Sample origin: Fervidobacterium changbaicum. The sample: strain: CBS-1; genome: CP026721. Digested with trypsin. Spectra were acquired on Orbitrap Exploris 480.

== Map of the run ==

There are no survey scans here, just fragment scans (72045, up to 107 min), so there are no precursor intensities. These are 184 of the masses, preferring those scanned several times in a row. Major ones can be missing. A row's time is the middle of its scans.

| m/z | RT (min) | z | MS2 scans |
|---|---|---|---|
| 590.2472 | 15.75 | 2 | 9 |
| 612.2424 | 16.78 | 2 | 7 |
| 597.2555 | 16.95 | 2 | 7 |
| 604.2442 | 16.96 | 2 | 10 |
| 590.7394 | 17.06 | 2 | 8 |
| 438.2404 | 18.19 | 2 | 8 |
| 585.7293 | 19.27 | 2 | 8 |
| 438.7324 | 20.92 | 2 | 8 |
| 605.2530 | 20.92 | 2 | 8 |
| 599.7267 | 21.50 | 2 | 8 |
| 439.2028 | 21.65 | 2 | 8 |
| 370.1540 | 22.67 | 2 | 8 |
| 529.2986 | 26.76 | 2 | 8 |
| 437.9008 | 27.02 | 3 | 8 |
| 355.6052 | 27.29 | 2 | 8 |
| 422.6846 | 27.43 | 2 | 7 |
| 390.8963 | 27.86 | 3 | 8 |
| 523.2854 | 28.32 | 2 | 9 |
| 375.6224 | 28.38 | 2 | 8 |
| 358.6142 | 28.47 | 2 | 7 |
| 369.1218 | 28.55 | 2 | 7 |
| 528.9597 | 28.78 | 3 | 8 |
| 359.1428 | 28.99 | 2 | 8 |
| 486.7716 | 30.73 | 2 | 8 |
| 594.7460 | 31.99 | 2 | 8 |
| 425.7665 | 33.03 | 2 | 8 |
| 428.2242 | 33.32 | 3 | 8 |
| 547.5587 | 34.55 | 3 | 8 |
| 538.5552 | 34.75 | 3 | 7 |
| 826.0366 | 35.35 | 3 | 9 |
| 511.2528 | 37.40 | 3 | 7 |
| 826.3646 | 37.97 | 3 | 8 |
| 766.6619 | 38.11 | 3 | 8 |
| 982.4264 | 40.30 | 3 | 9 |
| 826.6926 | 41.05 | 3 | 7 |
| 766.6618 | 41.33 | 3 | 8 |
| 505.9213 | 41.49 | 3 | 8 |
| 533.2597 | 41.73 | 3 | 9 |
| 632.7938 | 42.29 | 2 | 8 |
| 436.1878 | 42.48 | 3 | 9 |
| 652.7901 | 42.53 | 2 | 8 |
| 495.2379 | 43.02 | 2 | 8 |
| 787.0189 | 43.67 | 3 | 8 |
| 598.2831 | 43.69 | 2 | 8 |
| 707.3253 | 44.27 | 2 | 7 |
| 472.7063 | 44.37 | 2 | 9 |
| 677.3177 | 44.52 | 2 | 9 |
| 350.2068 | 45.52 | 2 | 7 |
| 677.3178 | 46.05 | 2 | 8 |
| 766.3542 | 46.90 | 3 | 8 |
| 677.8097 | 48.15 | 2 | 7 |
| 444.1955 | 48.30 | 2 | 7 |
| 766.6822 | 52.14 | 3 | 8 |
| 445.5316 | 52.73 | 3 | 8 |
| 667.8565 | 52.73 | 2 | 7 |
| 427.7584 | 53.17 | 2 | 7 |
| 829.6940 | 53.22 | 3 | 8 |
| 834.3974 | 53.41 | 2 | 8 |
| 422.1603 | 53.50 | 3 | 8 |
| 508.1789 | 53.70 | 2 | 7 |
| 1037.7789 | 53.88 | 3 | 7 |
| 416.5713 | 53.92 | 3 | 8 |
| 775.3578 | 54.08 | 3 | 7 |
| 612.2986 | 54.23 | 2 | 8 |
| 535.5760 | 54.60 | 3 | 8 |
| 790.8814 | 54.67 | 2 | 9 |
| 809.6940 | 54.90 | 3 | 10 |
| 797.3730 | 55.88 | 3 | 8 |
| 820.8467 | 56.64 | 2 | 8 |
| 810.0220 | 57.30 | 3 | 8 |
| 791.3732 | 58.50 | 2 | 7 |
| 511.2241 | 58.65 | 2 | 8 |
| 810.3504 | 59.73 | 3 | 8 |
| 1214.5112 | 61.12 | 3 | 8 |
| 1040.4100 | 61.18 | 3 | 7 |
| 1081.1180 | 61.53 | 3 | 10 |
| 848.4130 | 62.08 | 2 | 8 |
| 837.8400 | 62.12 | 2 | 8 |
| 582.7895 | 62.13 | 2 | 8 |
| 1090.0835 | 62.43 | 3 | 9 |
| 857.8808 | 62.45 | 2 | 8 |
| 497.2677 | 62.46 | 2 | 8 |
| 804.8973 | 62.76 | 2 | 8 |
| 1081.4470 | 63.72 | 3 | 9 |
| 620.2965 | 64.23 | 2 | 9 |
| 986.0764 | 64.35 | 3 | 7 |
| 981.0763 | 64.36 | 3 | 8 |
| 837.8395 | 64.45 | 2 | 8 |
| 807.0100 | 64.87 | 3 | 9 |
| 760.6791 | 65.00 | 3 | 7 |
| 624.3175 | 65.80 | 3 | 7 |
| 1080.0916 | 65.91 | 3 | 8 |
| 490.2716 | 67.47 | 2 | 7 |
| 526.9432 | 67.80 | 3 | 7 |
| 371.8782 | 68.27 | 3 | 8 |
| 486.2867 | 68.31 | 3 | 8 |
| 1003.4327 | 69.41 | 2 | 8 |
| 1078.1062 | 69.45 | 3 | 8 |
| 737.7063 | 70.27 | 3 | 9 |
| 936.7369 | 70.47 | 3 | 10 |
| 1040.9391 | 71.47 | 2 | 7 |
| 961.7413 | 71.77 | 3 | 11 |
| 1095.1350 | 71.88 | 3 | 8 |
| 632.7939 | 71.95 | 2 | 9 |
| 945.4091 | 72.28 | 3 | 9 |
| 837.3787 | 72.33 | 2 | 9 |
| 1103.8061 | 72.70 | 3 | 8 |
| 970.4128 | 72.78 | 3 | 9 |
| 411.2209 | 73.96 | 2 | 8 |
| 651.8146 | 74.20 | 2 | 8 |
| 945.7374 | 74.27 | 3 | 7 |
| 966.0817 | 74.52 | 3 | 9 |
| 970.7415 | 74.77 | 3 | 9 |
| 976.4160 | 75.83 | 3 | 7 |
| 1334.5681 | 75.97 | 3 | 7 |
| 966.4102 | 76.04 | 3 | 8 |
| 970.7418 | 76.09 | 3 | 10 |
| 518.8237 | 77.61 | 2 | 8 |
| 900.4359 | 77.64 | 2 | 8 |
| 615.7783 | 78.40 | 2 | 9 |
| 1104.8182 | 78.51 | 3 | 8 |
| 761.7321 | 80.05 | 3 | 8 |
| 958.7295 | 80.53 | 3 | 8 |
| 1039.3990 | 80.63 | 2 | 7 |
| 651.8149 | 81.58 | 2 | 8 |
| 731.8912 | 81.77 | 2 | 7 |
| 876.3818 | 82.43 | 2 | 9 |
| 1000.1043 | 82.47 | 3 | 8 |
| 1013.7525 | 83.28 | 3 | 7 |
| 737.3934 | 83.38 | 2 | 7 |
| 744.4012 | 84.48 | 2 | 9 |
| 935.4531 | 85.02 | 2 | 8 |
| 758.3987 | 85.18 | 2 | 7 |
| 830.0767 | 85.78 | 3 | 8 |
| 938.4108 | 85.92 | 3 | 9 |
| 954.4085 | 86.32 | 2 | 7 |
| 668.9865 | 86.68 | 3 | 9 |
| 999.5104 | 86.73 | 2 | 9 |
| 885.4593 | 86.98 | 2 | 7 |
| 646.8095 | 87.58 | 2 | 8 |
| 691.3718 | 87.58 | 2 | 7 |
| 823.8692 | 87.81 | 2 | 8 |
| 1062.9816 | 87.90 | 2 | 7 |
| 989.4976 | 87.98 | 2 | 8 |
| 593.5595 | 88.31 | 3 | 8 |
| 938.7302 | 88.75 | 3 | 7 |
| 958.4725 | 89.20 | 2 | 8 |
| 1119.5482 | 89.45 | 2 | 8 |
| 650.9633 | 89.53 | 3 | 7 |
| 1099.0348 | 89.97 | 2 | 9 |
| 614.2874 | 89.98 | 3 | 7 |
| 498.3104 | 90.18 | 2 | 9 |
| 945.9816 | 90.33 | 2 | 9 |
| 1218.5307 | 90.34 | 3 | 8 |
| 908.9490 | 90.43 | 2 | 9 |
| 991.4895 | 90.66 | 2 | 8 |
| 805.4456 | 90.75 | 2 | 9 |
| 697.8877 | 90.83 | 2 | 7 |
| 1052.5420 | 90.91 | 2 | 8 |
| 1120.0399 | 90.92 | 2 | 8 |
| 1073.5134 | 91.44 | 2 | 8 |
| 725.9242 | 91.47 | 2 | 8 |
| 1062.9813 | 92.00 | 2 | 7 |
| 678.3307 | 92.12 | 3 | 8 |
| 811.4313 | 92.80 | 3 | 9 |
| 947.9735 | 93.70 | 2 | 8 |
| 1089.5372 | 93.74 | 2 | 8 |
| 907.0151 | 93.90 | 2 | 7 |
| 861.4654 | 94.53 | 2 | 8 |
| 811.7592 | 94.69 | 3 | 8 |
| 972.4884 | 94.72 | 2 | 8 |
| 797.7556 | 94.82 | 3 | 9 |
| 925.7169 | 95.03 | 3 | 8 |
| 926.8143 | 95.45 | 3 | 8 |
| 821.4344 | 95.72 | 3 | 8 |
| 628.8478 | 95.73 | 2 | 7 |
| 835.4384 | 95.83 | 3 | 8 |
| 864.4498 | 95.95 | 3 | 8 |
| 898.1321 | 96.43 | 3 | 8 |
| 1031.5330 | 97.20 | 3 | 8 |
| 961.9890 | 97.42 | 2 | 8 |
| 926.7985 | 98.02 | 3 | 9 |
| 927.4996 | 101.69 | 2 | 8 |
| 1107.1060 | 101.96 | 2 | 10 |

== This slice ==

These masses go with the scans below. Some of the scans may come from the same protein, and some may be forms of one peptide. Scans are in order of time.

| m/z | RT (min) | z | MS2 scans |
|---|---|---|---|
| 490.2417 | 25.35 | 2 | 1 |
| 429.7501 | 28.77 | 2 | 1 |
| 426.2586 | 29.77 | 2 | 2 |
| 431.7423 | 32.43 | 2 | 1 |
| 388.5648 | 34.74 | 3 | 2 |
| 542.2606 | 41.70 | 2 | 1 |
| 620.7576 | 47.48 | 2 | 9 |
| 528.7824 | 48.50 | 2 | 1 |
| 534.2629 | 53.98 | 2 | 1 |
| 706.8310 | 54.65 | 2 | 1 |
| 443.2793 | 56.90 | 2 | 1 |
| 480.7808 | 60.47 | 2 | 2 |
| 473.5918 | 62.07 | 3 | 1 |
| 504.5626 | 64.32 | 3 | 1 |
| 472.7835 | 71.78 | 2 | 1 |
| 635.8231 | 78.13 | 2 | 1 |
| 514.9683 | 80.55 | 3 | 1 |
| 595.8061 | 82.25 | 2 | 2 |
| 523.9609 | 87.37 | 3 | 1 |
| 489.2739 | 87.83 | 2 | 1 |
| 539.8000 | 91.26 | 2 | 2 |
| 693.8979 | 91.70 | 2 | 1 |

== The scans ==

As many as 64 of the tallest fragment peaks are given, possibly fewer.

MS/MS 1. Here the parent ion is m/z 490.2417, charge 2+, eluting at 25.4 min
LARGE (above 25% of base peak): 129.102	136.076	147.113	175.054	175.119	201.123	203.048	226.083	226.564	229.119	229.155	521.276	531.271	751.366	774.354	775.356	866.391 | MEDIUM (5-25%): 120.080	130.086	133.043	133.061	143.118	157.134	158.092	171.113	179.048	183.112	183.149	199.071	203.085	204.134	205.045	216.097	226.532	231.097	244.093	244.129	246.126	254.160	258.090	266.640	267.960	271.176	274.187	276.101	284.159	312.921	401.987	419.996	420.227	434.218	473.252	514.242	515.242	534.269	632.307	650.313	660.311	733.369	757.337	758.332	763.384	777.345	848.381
Ion assignments: 147.11 (y1 +K), 420.23 (y3 +C(cam)L), 521.28 (y4 +T), 650.31 (y5 +E), 751.37 (y6 +T), 866.39 (y7 +D), 229.12 (b2 +ID), 129.10 (y1-H2O), 130.09 (y1-NH3), 632.31 (y5-H2O), 848.38 (y7-H2O), 201.12 (a2), 133.04 (C(cam) immonium)
Best hit: IDTETC(cam)LK (99%)

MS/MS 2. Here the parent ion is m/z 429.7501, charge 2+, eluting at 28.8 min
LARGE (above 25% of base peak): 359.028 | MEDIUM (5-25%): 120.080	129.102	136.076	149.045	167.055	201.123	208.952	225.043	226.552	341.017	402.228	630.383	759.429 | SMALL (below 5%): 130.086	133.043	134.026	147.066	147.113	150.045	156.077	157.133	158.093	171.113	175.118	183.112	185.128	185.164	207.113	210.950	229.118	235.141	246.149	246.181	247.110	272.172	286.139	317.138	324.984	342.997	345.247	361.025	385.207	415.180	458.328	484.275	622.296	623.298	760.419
Ion assignments: 147.11 (y1 +K), 246.18 (y2 +V), 345.25 (y3 +V), 458.33 (y4 +I), 630.38 (y6 +GD), 759.43 (y7 +E), 229.12 (b2 +VE), 286.14 (b3 +G), 129.10 (y1-H2O), 130.09 (y1-NH3), 201.12 (a2)
Best hit: VEGDIVVK (90%)

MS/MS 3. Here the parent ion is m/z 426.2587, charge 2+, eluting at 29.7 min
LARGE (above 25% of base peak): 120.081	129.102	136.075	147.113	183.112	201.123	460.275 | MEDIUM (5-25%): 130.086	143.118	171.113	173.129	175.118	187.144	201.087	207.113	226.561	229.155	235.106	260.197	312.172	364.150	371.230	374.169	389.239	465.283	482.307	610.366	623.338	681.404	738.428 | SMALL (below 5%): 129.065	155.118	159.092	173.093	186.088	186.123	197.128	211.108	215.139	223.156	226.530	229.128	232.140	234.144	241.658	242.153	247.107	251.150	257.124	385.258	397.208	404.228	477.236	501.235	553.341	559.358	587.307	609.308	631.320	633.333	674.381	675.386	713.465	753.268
Ion assignments: 175.12 (y1 +R), 385.26 (y3 +PI), 482.31 (y4 +P), 241.66 (y4²⁺), 553.34 (y5 +A), 610.37 (y6 +G), 681.40 (y7 +A), 738.43 (y8 +G), 171.11 (b2 +IG), 242.15 (b3 +A), 465.28 (y4-NH3), 143.12 (a2)
Best hit: IGAGAPPIR (99%)

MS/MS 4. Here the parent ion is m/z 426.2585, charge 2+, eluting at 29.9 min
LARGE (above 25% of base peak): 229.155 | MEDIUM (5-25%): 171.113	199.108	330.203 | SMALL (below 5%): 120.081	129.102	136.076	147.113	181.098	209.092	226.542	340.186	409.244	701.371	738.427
Ion assignments: 738.43 (y8), 171.11 (b2 +IG)
Best hit: IGAGAPPIR (90%)

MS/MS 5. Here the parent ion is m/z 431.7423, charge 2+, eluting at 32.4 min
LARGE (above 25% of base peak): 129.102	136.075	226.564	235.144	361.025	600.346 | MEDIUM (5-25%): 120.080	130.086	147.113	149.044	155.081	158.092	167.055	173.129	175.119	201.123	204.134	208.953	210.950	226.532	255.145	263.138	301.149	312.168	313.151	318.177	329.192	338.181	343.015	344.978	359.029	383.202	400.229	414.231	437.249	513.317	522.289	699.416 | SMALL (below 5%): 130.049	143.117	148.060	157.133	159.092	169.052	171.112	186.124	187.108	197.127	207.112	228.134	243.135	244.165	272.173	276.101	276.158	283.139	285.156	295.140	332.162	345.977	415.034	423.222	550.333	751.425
Ion assignments: 175.12 (y1 +R), 272.17 (y2 +P), 329.19 (y3 +G), 400.23 (y4 +A), 513.32 (y5 +I), 600.35 (y6 +S), 699.42 (y7 +V), 263.14 (b2 +YV), 158.09 (y1-NH3), 255.15 (y2-NH3), 312.17 (y3-NH3), 383.20 (y4-NH3), 332.16 (b3-H2O), 235.14 (a2), 155.08 (internal-GP), 173.13 (internal-SI-CO), 187.11 (internal-VS), 201.12 (internal-SI), 136.08 (Y immonium)
Best hit: YVSIAGPR (99%)

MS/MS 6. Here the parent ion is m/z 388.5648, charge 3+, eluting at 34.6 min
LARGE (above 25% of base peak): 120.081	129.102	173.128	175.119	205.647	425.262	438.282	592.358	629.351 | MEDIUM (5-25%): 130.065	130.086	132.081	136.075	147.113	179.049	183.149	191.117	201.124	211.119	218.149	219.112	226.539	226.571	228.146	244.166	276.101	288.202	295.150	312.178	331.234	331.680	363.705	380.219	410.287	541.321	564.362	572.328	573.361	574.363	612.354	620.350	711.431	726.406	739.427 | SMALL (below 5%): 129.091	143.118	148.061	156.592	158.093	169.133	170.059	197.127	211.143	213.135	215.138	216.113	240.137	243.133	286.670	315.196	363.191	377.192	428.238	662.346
Ion assignments: 175.12 (y1 +R), 312.18 (y2 +H), 156.59 (y2²⁺), 425.26 (y3 +L), 213.14 (y3²⁺), 572.33 (y4 +F), 286.67 (y4²⁺), 629.35 (y5 +G), 726.41 (y6 +P), 363.71 (y6²⁺), 228.15 (b2 +AR), 438.28 (b4 +PL), 592.36 (b6 +PG), 739.43 (b7 +F), 158.09 (y1-NH3), 295.15 (y2-NH3), 211.12 (b2-NH3), 410.29 (a4), 564.36 (a6), 711.43 (a7), 183.15 (internal-PL-CO), 211.14 (internal-PL), 120.08 (F immonium)
Best hit: ARPLPGFLHR (99%)

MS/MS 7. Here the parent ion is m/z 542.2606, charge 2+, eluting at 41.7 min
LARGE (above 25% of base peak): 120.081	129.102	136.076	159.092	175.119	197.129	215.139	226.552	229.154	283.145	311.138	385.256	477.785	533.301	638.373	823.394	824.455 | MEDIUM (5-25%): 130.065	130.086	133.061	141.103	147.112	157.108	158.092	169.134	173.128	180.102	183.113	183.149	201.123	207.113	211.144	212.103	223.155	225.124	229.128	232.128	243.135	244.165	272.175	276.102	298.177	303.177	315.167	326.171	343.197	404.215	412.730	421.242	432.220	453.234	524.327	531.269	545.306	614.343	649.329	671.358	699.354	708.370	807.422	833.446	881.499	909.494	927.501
Ion assignments: 175.12 (y1 +R), 303.18 (y2 +Q), 432.22 (y3 +E), 545.31 (y4 +L), 708.37 (y5 +Y), 823.39 (y6 +D), 157.11 (y1-H2O), 158.09 (y1-NH3), 197.13 (b2-CH4SO), 136.08 (Y immonium)
Best hit: LM(ox)DYLEQR (90%)

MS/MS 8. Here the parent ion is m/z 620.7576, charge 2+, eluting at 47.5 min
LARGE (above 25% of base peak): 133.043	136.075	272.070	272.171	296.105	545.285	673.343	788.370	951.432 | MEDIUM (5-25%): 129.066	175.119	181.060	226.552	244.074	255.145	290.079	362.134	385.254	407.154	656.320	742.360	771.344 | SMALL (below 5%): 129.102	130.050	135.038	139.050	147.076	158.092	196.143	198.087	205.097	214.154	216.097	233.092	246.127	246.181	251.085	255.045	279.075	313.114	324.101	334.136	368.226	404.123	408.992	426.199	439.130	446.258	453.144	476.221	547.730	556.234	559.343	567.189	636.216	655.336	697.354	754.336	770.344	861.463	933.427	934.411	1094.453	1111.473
Ion assignments: none made
Best hit: unknown

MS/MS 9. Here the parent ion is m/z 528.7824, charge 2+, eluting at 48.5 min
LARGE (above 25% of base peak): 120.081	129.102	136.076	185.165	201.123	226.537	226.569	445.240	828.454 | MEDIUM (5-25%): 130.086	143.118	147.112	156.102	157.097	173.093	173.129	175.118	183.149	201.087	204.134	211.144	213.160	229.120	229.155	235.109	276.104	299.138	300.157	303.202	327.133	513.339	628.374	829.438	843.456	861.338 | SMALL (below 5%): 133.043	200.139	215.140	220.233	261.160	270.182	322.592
Ion assignments: 147.11 (y1 +K), 204.13 (y2 +G), 303.20 (y3 +V), 513.34 (y5 +PI), 628.37 (y6 +D), 828.45 (y8 +AE), 229.12 (b2 +DI), 300.16 (b3 +A), 129.10 (y1-H2O), 130.09 (y1-NH3), 201.12 (a2), 270.18 (internal-IVG)
Best hit: DIAEDPIVGK (99%)

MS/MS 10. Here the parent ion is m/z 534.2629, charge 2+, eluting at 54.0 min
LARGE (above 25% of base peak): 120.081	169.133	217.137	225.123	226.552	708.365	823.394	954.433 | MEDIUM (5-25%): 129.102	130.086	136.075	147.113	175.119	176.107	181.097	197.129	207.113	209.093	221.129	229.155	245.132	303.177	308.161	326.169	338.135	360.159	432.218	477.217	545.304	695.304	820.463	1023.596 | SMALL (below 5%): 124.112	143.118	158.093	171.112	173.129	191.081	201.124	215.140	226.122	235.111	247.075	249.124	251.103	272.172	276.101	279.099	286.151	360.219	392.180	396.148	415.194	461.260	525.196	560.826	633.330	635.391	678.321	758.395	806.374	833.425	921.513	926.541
Relative to scan 7, this peptide measures about 16.00 Da lighter. Recurring here: that scan's y1, y2, y3, y4, y5 and y6.
Ion assignments: 175.12 (y1 +R), 303.18 (y2 +Q), 432.22 (y3 +E), 545.30 (y4 +L), 708.37 (y5 +Y), 823.39 (y6 +D), 954.43 (y7 +M), 245.13 (b2 +LM), 360.16 (b3 +D), 158.09 (y1-NH3), 286.15 (y2-NH3), 415.19 (y3-NH3), 806.37 (y6-NH3), 217.14 (a2), 247.08 (internal-MD), 251.10 (internal-DY-CO), 279.10 (internal-DY), 392.18 (internal-DYL), 136.08 (Y immonium)
Best hit: LMDYLEQR (99%)

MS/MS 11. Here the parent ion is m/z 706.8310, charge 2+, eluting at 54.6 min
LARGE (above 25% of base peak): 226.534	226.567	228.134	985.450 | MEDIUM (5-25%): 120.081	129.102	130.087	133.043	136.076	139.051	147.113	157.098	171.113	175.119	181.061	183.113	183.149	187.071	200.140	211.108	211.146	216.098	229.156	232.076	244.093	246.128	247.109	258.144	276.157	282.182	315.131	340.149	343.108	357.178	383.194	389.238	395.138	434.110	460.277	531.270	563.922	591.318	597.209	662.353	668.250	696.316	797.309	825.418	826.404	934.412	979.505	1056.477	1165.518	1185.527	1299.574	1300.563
Ion assignments: 147.11 (y1 +K), 276.16 (y2 +E), 389.24 (y3 +I), 460.28 (y4 +A), 591.32 (y5 +M), 662.35 (y6 +A), 825.42 (y7 +Y), 985.45 (y8 +C(cam)), 1056.48 (y9 +A), 1185.53 (y10 +E), 1299.57 (y11 +N), 228.13 (b2 +IN), 357.18 (b3 +E), 129.10 (y1-H2O), 130.09 (y1-NH3), 258.14 (y2-H2O), 211.11 (b2-NH3), 340.15 (b3-NH3), 200.14 (a2), 315.13 (internal-NEA), 395.14 (internal-AC(cam)Y), 133.04 (C(cam) immonium), 136.08 (Y immonium)
Best hit: INEAC(cam)YAMAIEK (99%)

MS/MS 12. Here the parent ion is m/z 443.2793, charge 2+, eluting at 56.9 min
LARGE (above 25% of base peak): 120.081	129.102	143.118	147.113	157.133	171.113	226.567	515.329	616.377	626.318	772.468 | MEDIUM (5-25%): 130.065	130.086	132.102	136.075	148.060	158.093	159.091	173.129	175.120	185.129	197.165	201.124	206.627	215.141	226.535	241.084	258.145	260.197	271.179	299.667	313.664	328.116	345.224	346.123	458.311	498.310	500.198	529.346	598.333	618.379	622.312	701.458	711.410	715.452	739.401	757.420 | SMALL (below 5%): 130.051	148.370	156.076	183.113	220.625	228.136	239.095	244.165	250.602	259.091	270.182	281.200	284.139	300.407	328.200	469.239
Ion assignments: 175.12 (y1 +R), 345.22 (y3 +GL), 458.31 (y4 +I), 515.33 (y5 +G), 616.38 (y6 +T), 715.45 (y7 +V), 772.47 (y8 +G), 171.11 (b2 +LG), 270.18 (b3 +V), 158.09 (y1-NH3), 271.18 (y2-NH3), 328.20 (y3-NH3), 498.31 (y5-NH3), 143.12 (a2), 228.14 (internal-GIG), 258.15 (internal-GVT)
Best hit: LGVTGIGLR (99%)

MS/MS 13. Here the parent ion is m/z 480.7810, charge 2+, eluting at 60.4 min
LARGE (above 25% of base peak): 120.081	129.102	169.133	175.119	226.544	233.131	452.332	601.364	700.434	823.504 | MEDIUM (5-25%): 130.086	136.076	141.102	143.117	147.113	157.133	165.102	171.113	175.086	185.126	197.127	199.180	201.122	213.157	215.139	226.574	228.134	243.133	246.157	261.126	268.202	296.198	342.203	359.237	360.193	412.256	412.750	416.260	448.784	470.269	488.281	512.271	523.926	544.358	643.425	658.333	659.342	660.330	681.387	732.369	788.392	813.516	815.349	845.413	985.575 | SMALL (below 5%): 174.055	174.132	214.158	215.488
Ion assignments: 175.12 (y1 +R), 246.16 (y2 +A), 359.24 (y3 +L), 488.28 (y4 +E), 601.36 (y5 +L), 700.43 (y6 +V), 813.52 (y7 +I), 261.13 (b2 +M(ox)I), 360.19 (b3 +V), 470.27 (y4-H2O), 342.20 (y6-NH3²⁺), 197.13 (b2-CH4SO), 296.20 (b3-CH4SO), 233.13 (a2), 448.78 (precursor-CH4SO²⁺)
Best hit: M(ox)IVLELAR (50%); M(ox)LVLELAR (50%)

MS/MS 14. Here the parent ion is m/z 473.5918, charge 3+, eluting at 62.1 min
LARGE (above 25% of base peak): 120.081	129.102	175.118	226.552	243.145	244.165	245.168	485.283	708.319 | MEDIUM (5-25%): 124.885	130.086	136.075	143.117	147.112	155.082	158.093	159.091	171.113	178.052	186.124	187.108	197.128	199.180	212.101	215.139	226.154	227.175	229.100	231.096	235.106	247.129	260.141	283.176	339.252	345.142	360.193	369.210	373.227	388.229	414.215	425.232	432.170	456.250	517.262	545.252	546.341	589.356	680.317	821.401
Ion assignments: 175.12 (y1 +R), 388.23 (y4 +GGV), 485.28 (y5 +P), 243.15 (y5²⁺), 414.22 (b3 +IYH), 545.25 (b4 +M), 708.32 (b5 +Y), 821.40 (b6 +I), 158.09 (y1-NH3), 517.26 (a4), 680.32 (a5), 212.10 (internal-PGG), 432.17 (internal-YHM), 136.08 (Y immonium)
Best hit: IYHMYIIPGGVR (98%)

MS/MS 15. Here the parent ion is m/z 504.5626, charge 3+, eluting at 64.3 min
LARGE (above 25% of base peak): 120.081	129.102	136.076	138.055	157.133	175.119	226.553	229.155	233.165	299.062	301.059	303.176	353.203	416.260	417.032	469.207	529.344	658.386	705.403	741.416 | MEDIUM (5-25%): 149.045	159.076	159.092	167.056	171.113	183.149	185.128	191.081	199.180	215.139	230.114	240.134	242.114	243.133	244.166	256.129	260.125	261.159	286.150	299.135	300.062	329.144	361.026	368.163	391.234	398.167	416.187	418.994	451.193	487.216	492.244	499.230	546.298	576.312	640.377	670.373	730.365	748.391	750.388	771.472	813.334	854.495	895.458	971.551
Ion assignments: 175.12 (y1 +R), 730.37 (y6), 487.22 (y8-NH3²⁺), 451.19 (b7-H2O²⁺), 120.08 (F immonium), 136.08 (Y immonium), 159.09 (W immonium)
Best hit: YWATEMHVDGFR (60%)
Likely co-fragmented peptide: ALEKVEALEIIQR/3 at m/z 504.63, with 185.13 (b2), 303.18 (y2), 416.26 (y3), 529.34 (y4), 658.39 (y5), 670.37 (b6), 741.42 (b7), 771.47 (y6), 854.50 (b8), 971.55 (y8)

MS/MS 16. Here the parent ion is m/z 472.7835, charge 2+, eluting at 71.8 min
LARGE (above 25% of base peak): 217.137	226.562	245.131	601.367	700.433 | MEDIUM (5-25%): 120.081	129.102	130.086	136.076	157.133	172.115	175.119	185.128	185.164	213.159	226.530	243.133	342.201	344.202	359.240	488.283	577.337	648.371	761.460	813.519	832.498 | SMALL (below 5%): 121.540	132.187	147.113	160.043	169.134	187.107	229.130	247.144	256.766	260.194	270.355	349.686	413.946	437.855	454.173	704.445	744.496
Ion assignments: 175.12 (y1 +R), 359.24 (y3 +LA), 488.28 (y4 +E), 601.37 (y5 +L), 700.43 (y6 +V), 813.52 (y7 +I), 245.13 (b2 +MI), 344.20 (b3 +V), 229.13 (y2-NH3), 217.14 (a2), 157.13 (internal-LA-CO), 185.13 (internal-LA), 185.16 (internal-IV-CO), 213.16 (internal-IV), 243.13 (internal-LE), 342.20 (internal-VLE)
Best hit: MIVLELAR (50%); MLVLELAR (50%)

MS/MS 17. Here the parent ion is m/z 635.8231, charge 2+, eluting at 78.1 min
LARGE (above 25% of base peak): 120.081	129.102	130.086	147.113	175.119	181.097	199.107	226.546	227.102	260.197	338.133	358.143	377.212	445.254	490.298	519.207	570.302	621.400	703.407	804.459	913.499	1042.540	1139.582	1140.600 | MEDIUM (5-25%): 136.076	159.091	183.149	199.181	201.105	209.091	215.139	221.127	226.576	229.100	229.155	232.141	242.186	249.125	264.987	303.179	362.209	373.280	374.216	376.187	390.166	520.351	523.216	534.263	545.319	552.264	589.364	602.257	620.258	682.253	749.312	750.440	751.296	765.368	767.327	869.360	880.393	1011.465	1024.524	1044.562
Ion assignments: 147.11 (y1 +K), 260.20 (y2 +L), 373.28 (y3 +I), 520.35 (y4 +F), 621.40 (y5 +T), 750.44 (y6 +E), 913.50 (y7 +Y), 1042.54 (y8 +E), 570.30 (y9²⁺ +P), 229.10 (b2 +MP), 358.14 (b3 +E), 751.30 (b6 +YET), 129.10 (y1-H2O), 130.09 (y1-NH3), 242.19 (y2-H2O), 1024.52 (y8-H2O), 201.11 (a2), 199.11 (internal-PE-CO), 209.09 (internal-PE-H2O), 221.13 (internal-TF-CO), 227.10 (internal-PE), 249.13 (internal-TF), 362.21 (internal-TFI), 390.17 (internal-PEY), 519.21 (internal-PEYE), 620.26 (internal-PEYET), 767.33 (internal-PEYETF), 120.08 (F immonium), 136.08 (Y immonium)
Best hit: MPEYETFILK (99%)

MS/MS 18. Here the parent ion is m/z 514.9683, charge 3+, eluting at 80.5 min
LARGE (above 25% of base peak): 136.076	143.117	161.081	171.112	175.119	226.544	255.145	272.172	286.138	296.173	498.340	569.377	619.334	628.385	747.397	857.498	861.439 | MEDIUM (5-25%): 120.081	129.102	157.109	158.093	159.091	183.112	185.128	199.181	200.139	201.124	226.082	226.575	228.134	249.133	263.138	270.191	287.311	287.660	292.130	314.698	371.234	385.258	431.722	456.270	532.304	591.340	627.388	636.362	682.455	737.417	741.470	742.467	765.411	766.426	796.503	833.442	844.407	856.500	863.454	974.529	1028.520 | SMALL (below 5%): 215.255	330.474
Ion assignments: 175.12 (y1 +R), 272.17 (y2 +P), 385.26 (y3 +I), 498.34 (y4 +L), 569.38 (y5 +A), 682.46 (y6 +L), 796.50 (y7 +N), 270.19 (b2 +RL), 456.27 (b3 +W), 619.33 (b4 +Y), 747.40 (b5 +Q), 861.44 (b6 +N), 974.53 (b7 +L), 636.36 (b10²⁺ +ALI), 157.11 (y1-H2O), 158.09 (y1-NH3), 255.15 (y2-NH3), 844.41 (b6-NH3), 1028.52 (b8-NH3), 591.34 (a4), 833.44 (a6), 185.13 (internal-LA), 200.14 (internal-NL-CO), 228.13 (internal-NL), 292.13 (internal-YQ), 136.08 (Y immonium), 159.09 (W immonium)
Best hit: RLWYQNLALIPR (99%)

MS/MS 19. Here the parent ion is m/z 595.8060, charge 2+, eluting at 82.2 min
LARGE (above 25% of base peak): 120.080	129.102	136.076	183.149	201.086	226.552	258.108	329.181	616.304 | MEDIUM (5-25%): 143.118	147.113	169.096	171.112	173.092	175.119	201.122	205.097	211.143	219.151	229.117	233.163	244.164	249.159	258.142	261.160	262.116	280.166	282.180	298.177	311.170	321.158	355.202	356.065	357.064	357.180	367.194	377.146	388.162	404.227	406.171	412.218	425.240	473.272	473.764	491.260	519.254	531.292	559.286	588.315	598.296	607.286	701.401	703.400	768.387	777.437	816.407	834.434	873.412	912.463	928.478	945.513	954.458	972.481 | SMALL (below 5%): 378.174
Ion assignments: none made
Best hit: none found

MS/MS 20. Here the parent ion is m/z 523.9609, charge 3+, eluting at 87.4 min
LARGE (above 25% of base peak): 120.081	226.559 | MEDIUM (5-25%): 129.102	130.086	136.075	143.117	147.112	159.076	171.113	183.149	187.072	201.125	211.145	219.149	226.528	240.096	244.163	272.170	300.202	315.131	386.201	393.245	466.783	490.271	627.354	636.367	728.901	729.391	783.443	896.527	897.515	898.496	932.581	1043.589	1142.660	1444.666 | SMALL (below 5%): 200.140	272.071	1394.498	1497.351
Ion assignments: 147.11 (y1 +K), 393.25 (y3 +FV), 636.37 (y5 +KD), 783.44 (y6 +F), 896.53 (y7 +L), 1043.59 (y8 +F), 1142.66 (y9 +V), 728.90 (y12²⁺ +GEQ), 171.11 (b2 +LG), 129.10 (y1-H2O), 130.09 (y1-NH3), 490.27 (y4-H2O), 627.35 (y10-NH3²⁺), 143.12 (a2), 159.08 (internal-GE-CO), 187.07 (internal-GE), 315.13 (internal-GEQ), 120.08 (F immonium)
Best hit: LGEQVFLFKDFVK (99%)

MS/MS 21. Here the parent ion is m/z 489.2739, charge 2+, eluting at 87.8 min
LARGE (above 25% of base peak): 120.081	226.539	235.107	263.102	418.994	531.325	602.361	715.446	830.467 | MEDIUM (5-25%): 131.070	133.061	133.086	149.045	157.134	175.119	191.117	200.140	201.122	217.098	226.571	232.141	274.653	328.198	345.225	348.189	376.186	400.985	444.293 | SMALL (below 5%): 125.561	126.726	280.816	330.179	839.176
Ion assignments: 175.12 (y1 +R), 232.14 (y2 +G), 345.23 (y3 +L), 444.29 (y4 +V), 531.33 (y5 +S), 602.36 (y6 +A), 715.45 (y7 +L), 830.47 (y8 +D), 263.10 (b2 +FD), 376.19 (b3 +L), 328.20 (y3-NH3), 235.11 (a2), 348.19 (a3), 120.08 (F immonium)
Best hit: FDLASVLGR (99%)

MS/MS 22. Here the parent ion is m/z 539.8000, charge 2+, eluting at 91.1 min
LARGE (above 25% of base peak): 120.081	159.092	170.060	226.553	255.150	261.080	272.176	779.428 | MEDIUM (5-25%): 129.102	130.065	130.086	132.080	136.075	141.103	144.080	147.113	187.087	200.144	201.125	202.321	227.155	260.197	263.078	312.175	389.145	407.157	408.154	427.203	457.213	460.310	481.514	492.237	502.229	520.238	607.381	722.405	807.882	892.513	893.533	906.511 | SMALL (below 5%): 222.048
Ion assignments: 147.11 (y1 +K), 260.20 (y2 +L), 460.31 (y4 +SL), 607.38 (y5 +F), 722.41 (y6 +D), 779.43 (y7 +G), 892.51 (y8 +I), 129.10 (y1-H2O), 130.09 (y1-NH3), 272.18 (a2), 201.13 (internal-SL), 407.16 (internal-GDFS), 120.08 (F immonium), 159.09 (W immonium)
Best hit: WIGDFSLLK (99%)

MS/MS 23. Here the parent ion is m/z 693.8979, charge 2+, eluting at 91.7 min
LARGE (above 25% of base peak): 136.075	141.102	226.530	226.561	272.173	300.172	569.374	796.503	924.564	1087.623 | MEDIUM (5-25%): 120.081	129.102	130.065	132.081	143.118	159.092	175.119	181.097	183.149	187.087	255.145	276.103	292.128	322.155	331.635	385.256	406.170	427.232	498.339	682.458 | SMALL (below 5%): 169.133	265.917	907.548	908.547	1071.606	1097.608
Relative to scan 18, the neutral mass is about 156.10 Da lighter. Recurring here: that scan's y1, y2, y3, y4, y5, y6 and y7. Moved by the same mass: that scan's b3 to 300.17 (b2 here).
Ion assignments: 175.12 (y1 +R), 272.17 (y2 +P), 385.26 (y3 +I), 498.34 (y4 +L), 569.37 (y5 +A), 682.46 (y6 +L), 796.50 (y7 +N), 924.56 (y8 +Q), 1087.62 (y9 +Y), 300.17 (b2 +LW), 255.15 (y2-NH3), 907.55 (y8-NH3), 1097.61 (b9-H2O), 292.13 (internal-YQ), 406.17 (internal-YQN), 427.23 (internal-QNLA), 136.08 (Y immonium), 159.09 (W immonium), 908.55 (y8-NH3 iso1)
Best hit: LWYQNLALIPR (99%)

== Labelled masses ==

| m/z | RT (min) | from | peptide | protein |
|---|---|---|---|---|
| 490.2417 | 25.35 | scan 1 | IDTETC(cam)LK | NADH-quinone oxidoreductase subunit NuoD (A0ABX5QT15) |
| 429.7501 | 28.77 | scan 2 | VEGDIVVK | NADH-quinone oxidoreductase subunit NuoD (A0ABX5QT15) |
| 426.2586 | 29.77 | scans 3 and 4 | IGAGAPPIR | Glycosidase (A0ABX5QS93) |
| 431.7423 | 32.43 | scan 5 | YVSIAGPR | Glycosidase (A0ABX5QS93) |
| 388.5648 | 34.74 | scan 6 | ARPLPGFLHR | NADH-quinone oxidoreductase subunit NuoD (A0ABX5QT15) |
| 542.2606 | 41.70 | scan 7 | LM(ox)DYLEQR | NADH-quinone oxidoreductase subunit NuoD (A0ABX5QT15) |
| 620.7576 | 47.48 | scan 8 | unlabelled | - |
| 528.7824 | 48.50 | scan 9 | DIAEDPIVGK | glgX |
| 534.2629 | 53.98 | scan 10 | LMDYLEQR | NADH-quinone oxidoreductase subunit NuoD (A0ABX5QT15) |
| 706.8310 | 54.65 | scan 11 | INEAC(cam)YAMAIEK | NADH-quinone oxidoreductase subunit NuoD (A0ABX5QT15) |
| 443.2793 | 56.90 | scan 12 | LGVTGIGLR | NADH-quinone oxidoreductase subunit NuoD (A0ABX5QT15) |
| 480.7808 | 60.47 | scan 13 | M(ox)IVLELAR (I or L uncertain) | NADH-quinone oxidoreductase subunit NuoD (A0ABX5QT15) |
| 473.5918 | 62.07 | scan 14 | IYHMYIIPGGVR | NADH-quinone oxidoreductase subunit NuoD (A0ABX5QT15) |
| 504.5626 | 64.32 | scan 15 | YWATEMHVDGFR (uncertain) | glgX, if the peptide is right |
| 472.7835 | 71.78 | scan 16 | MIVLELAR (I or L uncertain) | NADH-quinone oxidoreductase subunit NuoD (A0ABX5QT15) |
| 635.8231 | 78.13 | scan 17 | MPEYETFILK | NADH-quinone oxidoreductase subunit NuoD (A0ABX5QT15) |
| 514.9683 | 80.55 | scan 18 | RLWYQNLALIPR | NADH-quinone oxidoreductase subunit NuoD (A0ABX5QT15) |
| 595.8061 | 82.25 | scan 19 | unlabelled | - |
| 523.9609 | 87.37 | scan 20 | LGEQVFLFKDFVK | glgX |
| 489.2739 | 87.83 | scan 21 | FDLASVLGR | glgX |
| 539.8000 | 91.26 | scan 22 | WIGDFSLLK | glgX |
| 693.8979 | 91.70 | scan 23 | LWYQNLALIPR | NADH-quinone oxidoreductase subunit NuoD (A0ABX5QT15) |

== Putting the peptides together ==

- Scans 1, 2, 6, 7, 10, 11, 12, 13, 14, 16, 17, 18 and 23: 11 peptides of NADH-quinone oxidoreductase subunit NuoD (CBS1_07680, A0ABX5QT15). These scans cover residues 25-42, 51-62, 70-81, 96-103, 146-157, 171-188 and 202-218 of its 367 residues.
- Scans 3, 4 and 5: 2 peptides of Glycosidase (CBS1_06360, A0ABX5QS93). These scans cover residues 172-179 and 188-196 of its 296 residues.
- Scans 9, 20, 21 and 22: 4 peptides of Glycogen debranching enzyme GlgX (glgX, A0ABX5QTV5). These scans cover residues 270-282, 370-378 and 384-402 of its 723 residues. Scan 15 may belong here too.